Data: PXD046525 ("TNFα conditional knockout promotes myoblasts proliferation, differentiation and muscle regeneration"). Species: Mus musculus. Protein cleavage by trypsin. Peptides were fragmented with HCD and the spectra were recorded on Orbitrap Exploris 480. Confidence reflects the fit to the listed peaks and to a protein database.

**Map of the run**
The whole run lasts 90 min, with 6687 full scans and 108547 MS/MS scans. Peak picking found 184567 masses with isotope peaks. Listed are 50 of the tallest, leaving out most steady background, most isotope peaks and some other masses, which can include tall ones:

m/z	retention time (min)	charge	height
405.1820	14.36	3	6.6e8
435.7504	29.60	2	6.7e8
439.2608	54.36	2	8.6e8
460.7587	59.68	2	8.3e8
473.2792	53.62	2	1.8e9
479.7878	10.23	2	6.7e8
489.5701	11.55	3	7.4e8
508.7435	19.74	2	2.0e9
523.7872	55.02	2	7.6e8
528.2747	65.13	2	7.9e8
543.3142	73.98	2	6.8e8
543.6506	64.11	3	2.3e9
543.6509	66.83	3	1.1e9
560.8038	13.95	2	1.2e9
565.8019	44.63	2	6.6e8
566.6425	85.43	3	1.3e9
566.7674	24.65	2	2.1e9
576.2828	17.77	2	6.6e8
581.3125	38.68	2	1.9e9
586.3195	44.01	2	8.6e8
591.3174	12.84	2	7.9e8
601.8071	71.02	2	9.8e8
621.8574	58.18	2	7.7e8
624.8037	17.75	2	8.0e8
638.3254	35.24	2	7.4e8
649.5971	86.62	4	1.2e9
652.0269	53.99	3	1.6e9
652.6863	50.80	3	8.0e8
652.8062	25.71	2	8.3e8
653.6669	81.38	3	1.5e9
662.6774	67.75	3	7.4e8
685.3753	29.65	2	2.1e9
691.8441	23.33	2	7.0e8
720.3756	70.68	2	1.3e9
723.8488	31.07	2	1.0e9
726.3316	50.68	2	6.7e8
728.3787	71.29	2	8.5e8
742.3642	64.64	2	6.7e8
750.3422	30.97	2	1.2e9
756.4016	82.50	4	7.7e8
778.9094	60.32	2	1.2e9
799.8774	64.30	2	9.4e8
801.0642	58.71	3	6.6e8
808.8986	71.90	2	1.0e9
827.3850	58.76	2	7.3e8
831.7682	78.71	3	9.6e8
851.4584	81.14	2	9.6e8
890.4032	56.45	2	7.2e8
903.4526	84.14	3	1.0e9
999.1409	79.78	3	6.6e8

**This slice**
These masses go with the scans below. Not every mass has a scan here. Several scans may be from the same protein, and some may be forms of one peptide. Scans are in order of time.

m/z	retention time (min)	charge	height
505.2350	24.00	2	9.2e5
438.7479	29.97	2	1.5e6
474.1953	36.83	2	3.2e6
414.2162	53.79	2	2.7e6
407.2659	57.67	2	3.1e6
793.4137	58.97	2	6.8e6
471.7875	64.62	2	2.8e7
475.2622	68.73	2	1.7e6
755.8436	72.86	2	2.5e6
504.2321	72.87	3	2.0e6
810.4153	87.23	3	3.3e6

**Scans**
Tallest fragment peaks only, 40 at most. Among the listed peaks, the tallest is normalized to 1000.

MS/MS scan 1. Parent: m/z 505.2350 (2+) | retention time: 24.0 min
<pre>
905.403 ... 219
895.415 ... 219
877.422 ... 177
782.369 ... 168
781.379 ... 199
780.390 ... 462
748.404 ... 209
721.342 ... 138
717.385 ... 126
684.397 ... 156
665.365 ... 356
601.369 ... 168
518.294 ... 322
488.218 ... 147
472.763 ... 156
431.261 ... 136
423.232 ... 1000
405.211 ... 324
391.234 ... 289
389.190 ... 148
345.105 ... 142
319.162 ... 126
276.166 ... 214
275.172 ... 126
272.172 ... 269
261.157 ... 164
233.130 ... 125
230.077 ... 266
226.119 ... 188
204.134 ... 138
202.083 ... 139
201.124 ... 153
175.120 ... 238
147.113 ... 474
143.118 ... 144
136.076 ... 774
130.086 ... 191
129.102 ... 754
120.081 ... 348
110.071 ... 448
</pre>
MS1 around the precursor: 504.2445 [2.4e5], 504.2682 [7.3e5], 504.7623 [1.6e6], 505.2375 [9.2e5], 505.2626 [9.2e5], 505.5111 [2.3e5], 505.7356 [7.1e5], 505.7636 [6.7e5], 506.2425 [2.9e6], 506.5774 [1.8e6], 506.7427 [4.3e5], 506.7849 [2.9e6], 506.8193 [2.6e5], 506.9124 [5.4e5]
Possible identities: {"NDDFIETR": "confident"}
From: Sorting nexin-7 (Snx7, Q9CY18)
Peak annotations:
780.390	y6
665.365	y5
120.081	imm(F)
405.211	y3
518.294	y4
230.077	b2
175.120	y1
895.415	y7
276.166	y2
345.105	b3
202.083	a2

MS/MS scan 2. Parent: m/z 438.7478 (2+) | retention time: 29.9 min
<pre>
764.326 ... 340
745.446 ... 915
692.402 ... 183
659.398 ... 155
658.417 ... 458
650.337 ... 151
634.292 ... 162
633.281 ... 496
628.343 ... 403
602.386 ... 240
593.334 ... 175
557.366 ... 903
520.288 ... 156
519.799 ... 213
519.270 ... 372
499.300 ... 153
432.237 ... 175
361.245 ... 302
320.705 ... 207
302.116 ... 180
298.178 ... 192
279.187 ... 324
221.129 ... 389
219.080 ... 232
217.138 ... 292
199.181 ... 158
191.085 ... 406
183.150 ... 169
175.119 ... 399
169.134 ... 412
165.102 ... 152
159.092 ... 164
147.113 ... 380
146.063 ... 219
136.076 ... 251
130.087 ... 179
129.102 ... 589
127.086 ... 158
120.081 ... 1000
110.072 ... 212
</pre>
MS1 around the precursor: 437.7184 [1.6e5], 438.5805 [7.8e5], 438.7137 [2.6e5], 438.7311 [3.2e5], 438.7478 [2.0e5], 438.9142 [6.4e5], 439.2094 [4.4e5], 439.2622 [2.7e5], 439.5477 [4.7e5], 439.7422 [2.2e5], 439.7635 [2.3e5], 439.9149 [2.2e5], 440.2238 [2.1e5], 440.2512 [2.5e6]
Possible identities: {"MSTPVTLK": "confident"}
From: Acyl-coenzyme A thioesterase 9, mitochondrial (Acot9, Q9R0X4) (or a close relative)
Peak annotations:
745.446	y7
557.366	y5
129.102	y1-H2O
658.417	y6
191.085	a2
147.113	y1
279.187	y5^2
361.245	y3
219.080	b2
320.705	y6-H2O^2
298.178	int TPV
302.116	b3-H2O
130.087	y1-NH3

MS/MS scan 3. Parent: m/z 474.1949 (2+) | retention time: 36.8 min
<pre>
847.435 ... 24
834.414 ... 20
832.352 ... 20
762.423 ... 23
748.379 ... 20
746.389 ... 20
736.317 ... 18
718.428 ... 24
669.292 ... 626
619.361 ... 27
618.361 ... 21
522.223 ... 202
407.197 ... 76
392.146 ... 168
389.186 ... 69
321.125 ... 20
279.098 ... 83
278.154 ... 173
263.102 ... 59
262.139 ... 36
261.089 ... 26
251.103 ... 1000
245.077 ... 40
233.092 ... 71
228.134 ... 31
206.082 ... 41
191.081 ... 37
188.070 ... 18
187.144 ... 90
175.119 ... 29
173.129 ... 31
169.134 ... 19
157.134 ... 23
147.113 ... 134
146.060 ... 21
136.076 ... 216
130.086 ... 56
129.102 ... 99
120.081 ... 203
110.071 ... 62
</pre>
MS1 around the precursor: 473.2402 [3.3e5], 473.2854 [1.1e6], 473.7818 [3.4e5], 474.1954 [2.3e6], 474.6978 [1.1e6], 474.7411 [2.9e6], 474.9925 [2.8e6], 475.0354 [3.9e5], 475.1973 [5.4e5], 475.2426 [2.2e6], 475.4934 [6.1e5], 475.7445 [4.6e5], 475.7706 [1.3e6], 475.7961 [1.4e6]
Possible identities: {"DYFDEMK": "confident"}
From: Sorting nexin-7 (Snx7, Q9CY18)
Peak annotations:
251.103	a2
669.292	y5
136.076	imm(Y)
120.081	imm(F)
522.223	y4
278.154	y2
392.146	int FDE
147.113	y1
129.102	y1-H2O
279.098	b2
407.197	y3
389.186	y3-H2O
263.102	int FD
130.086	y1-NH3
245.077	int DE
261.089	b2-H2O
832.352	y6

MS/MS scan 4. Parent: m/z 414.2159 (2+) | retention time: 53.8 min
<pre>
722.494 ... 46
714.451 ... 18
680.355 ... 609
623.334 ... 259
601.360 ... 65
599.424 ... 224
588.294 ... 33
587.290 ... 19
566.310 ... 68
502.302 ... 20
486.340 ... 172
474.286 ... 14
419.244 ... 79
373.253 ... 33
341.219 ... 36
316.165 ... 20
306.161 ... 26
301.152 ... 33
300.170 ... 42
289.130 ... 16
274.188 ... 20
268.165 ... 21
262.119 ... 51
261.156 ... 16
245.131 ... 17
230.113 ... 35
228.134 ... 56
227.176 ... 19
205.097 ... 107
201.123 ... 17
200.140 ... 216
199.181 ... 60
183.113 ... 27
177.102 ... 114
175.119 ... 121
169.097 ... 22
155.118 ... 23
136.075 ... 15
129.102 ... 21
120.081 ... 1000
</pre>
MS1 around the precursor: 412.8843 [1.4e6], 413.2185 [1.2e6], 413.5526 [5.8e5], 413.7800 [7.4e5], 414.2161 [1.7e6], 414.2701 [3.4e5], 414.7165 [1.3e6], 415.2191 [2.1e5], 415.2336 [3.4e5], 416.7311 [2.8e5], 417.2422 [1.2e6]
Possible identities: {"FGGFLMR": "confident"}
From: Acyl-coenzyme A thioesterase 9, mitochondrial (Acot9, Q9R0X4) (or a close relative)
Peak annotations:
120.081	imm(F)
680.355	y6
623.334	y5
175.119	y1
177.102	a2
205.097	b2
419.244	y3
566.310	y4
262.119	b3
306.161	y2
245.131	int LM
289.130	y2-NH3

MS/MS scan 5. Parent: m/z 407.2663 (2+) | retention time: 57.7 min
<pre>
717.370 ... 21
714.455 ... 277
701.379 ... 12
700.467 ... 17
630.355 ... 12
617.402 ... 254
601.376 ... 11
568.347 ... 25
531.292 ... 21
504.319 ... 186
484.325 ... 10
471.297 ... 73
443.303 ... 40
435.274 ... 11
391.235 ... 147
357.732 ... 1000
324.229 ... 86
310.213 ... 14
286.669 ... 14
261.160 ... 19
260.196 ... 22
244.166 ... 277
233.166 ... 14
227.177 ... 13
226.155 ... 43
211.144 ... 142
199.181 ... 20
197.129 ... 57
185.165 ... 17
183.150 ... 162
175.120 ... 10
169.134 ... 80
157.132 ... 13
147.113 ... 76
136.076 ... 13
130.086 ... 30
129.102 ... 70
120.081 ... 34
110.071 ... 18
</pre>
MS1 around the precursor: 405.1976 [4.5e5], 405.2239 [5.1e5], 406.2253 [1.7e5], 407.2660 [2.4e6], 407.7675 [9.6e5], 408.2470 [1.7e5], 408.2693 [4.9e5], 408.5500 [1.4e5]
Possible identities: {"VPLIFPK": "confident"}
From: Acyl-coenzyme A thioesterase 9, mitochondrial (Acot9, Q9R0X4) (or a close relative)
Peak annotations:
357.732	y6^2
714.455	y6
244.166	y2
617.402	y5
504.319	y4
183.150	int PL-CO
391.235	y3
211.144	int PL
324.229	int PLI
169.134	a2
147.113	y1
471.297	int PLIF
129.102	y1-H2O
197.129	b2
226.155	y2-H2O
120.081	imm(F)
130.086	y1-NH3
568.347	int PLIFP
199.181	int LI-CO
261.160	int IF
233.166	int IF-CO
310.213	b3
227.177	int LI

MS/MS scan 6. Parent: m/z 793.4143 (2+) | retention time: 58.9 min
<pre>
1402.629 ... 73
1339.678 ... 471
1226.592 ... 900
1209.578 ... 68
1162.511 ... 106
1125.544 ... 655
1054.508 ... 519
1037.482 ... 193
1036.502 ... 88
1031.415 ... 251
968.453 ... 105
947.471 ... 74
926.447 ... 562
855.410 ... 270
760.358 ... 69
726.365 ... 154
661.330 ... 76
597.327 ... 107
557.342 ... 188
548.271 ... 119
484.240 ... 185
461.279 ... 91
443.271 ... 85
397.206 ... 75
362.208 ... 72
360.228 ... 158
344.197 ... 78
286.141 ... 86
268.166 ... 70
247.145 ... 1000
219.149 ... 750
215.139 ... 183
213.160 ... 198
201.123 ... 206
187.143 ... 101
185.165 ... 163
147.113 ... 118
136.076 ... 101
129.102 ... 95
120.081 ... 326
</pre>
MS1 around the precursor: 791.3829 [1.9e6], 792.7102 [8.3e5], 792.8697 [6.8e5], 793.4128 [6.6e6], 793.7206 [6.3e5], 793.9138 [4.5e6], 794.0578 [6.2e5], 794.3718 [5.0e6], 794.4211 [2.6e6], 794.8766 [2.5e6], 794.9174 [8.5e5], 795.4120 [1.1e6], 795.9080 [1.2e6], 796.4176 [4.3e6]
Possible identities: {"VFLTAQAEELSSYK": "confident"}
From: Sorting nexin-7 (Snx7, Q9CY18)
Peak annotations:
247.145	b2
1226.592	y11
219.149	a2
1125.544	y10
926.447	y8
1054.508	y9
1339.678	y12
120.081	imm(F)
855.410	y7
201.123	int LS
1037.482	y9-NH3
484.240	y4
215.139	int LT
360.228	b3
726.365	y6
147.113	y1
597.327	y5
136.076	imm(Y)
187.143	int LT-CO
129.102	y1-H2O
461.279	b4
1036.502	y9-H2O
443.271	b4-H2O
344.197	int FLT-H2O
661.330	y12-H2O^2
397.206	y3
362.208	int FLT
1209.578	y11-NH3

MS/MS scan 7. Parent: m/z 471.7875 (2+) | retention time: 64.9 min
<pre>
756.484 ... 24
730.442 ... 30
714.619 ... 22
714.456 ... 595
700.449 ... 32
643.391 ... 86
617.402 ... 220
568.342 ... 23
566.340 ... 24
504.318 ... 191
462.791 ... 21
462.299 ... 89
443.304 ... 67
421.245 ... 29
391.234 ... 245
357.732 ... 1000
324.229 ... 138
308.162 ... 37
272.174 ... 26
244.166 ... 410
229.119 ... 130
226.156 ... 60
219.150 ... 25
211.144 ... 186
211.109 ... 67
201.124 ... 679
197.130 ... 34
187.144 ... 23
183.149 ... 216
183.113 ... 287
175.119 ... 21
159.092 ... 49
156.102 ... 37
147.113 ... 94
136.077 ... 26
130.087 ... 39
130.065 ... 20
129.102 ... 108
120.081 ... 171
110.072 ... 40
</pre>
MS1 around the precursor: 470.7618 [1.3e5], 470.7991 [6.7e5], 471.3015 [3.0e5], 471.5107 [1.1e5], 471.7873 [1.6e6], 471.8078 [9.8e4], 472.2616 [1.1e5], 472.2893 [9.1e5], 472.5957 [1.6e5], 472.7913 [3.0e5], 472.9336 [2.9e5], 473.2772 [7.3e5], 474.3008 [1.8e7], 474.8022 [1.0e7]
Relative to scan 5, this peptide measures about 129.04 Da heavier. Shared peaks include scan 5's y1, y2, y3, y4, y5, y6 and y6^2.
Possible identities: {"EVPLIFPK": "confident"}
From: Acyl-coenzyme A thioesterase 9, mitochondrial (Acot9, Q9R0X4) (or a close relative)
Peak annotations:
357.732	y6^2
201.124	a2
714.456	y6
244.166	y2
391.234	y3
617.402	y5
183.149	int PL-CO
504.318	y4
211.144	int PL
120.081	imm(F)
324.229	int PLI
229.119	b2
129.102	y1-H2O
147.113	y1
211.109	b2-H2O
226.156	y2-H2O
130.087	y1-NH3
308.162	b3-H2O
197.130	int VP
421.245	b4-H2O

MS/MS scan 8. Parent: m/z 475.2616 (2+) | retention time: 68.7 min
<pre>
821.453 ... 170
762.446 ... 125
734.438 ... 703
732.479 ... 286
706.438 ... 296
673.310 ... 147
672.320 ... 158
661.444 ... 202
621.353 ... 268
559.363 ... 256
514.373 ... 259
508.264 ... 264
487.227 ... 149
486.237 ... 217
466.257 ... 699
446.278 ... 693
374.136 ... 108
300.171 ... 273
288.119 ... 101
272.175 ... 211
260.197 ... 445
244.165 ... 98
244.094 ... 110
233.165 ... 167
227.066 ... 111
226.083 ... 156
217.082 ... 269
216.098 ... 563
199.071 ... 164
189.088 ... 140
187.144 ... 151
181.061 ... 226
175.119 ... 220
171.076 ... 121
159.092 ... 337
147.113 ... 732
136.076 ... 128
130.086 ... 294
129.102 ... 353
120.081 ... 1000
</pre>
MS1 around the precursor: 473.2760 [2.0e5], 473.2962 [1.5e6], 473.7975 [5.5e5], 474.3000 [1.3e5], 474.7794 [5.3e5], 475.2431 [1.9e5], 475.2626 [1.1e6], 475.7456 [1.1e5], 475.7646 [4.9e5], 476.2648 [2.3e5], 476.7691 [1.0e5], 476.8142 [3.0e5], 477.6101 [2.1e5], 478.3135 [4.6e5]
Possible identities: {"QDFLWLK": "confident"}
From: Sorting nexin-7 (Snx7, Q9CY18)
Peak annotations:
120.081	imm(F)
147.113	y1
466.257	precursor-H2O^2
446.278	y3
216.098	a2
260.197	y2
129.102	y1-H2O
159.092	imm(W)
706.438	y5
130.086	y1-NH3
300.171	int LW
559.363	y4
486.237	b4-H2O
272.175	int LW-CO
821.453	y6
672.320	b5-H2O
226.083	b2-H2O
487.227	b4-NH3
673.310	b5-NH3
227.066	b2-NH3
244.094	b2
374.136	b3-NH3

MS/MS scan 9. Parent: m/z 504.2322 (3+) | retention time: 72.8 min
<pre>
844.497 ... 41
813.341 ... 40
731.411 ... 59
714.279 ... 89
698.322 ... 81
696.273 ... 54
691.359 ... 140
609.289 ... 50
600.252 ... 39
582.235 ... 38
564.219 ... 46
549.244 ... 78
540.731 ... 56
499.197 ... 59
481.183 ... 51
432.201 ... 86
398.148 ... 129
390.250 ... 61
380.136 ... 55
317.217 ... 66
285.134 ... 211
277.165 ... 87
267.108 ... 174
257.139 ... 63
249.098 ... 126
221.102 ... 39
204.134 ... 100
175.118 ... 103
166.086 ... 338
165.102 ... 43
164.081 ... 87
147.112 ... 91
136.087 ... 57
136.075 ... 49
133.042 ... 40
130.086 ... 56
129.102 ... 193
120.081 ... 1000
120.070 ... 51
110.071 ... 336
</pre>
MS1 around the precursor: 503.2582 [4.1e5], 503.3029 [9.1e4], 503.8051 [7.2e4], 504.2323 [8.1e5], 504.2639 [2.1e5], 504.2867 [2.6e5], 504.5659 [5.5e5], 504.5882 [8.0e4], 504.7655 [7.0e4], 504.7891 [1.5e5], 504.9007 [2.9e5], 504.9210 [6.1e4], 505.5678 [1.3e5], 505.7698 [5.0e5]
Possible identities: {"EHMTTNVFHFTF": "confident"}
From: Acyl-coenzyme A thioesterase 9, mitochondrial (Acot9, Q9R0X4) (or a close relative)
Peak annotations:
120.081	imm(F)
166.086	y1
110.071	imm(H)
285.134	int FH
267.108	b2
398.148	b3
249.098	b2-H2O
714.279	b6
432.201	int FHF
698.322	y5
549.244	b9^2
257.139	int FH-CO
499.197	b4
540.731	b9-NH3^2
380.136	b3-H2O
696.273	b6-H2O
481.183	b4-H2O
813.341	b7
600.252	b5
582.235	b5-H2O

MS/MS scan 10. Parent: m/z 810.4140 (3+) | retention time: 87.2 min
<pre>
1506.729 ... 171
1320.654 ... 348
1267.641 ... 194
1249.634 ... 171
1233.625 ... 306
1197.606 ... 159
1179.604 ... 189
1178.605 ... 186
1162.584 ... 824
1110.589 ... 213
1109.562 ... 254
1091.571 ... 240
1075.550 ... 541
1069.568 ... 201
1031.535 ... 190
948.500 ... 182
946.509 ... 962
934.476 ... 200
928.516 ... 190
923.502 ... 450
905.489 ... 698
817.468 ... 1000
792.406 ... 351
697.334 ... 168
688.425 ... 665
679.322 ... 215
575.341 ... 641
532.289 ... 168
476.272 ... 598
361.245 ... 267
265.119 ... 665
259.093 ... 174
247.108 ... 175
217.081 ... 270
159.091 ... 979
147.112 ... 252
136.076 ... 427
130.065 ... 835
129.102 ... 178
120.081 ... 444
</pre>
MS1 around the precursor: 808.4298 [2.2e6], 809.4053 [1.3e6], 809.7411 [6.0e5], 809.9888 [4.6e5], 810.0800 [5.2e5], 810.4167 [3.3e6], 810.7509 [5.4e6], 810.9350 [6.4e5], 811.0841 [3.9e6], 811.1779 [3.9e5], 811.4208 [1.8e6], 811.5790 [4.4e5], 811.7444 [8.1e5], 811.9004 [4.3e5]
Possible identities: {"EYGPIHILWSASEEELVDTLK": "confident"}
From: Sorting nexin-7 (Snx7, Q9CY18)
Peak annotations:
817.468	y7
159.091	imm(W)
946.509	y8
1162.584	y10
905.489	b8-H2O
265.119	a2
688.425	y6
575.341	y5
476.272	y4
1075.550	y9
923.502	b8
136.076	imm(Y)
792.406	b7-H2O
1320.654	y12
1233.625	y11
217.081	int SE
361.245	y3
147.112	y1
1091.571	b9-H2O
679.322	b6-H2O
1267.641	b11
1031.535	y18-H2O^2
1179.604	b10-H2O+i
1178.605	b10-H2O
129.102	y1-H2O
259.093	int EE
1506.729	y13
1249.634	b11-H2O
697.334	b6

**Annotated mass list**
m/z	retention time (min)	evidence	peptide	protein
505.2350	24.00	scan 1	NDDFIETR	Snx7
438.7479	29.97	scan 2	MSTPVTLK	Acot9 (or a close relative)
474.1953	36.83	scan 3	DYFDEMK	Snx7
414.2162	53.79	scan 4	FGGFLMR	Acot9 (or a close relative)
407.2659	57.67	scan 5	VPLIFPK	Acot9 (or a close relative)
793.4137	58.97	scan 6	VFLTAQAEELSSYK	Snx7
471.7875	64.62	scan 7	EVPLIFPK	Acot9 (or a close relative)
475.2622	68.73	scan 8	QDFLWLK	Snx7
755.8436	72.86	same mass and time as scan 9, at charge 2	EHMTTNVFHFTF	Acot9 (or a close relative)
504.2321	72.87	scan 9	EHMTTNVFHFTF	Acot9 (or a close relative)
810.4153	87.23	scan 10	EYGPIHILWSASEEELVDTLK	Snx7

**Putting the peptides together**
- Scans 1, 3, 6, 8 and 10: 5 peptides of Sorting nexin-7 (Snx7, Q9CY18). These scans cover residues 75-81, 110-117, 142-155 and 216-243 of its 387 residues.
- Scans 2, 4, 5, 7 and 9: 5 peptides of Acyl-coenzyme A thioesterase 9, mitochondrial (Acot9, Q9R0X4). These scans cover residues 311-317, 384-395, 400-407 and 425-432 of its 439 residues. Each could also come from a close relative.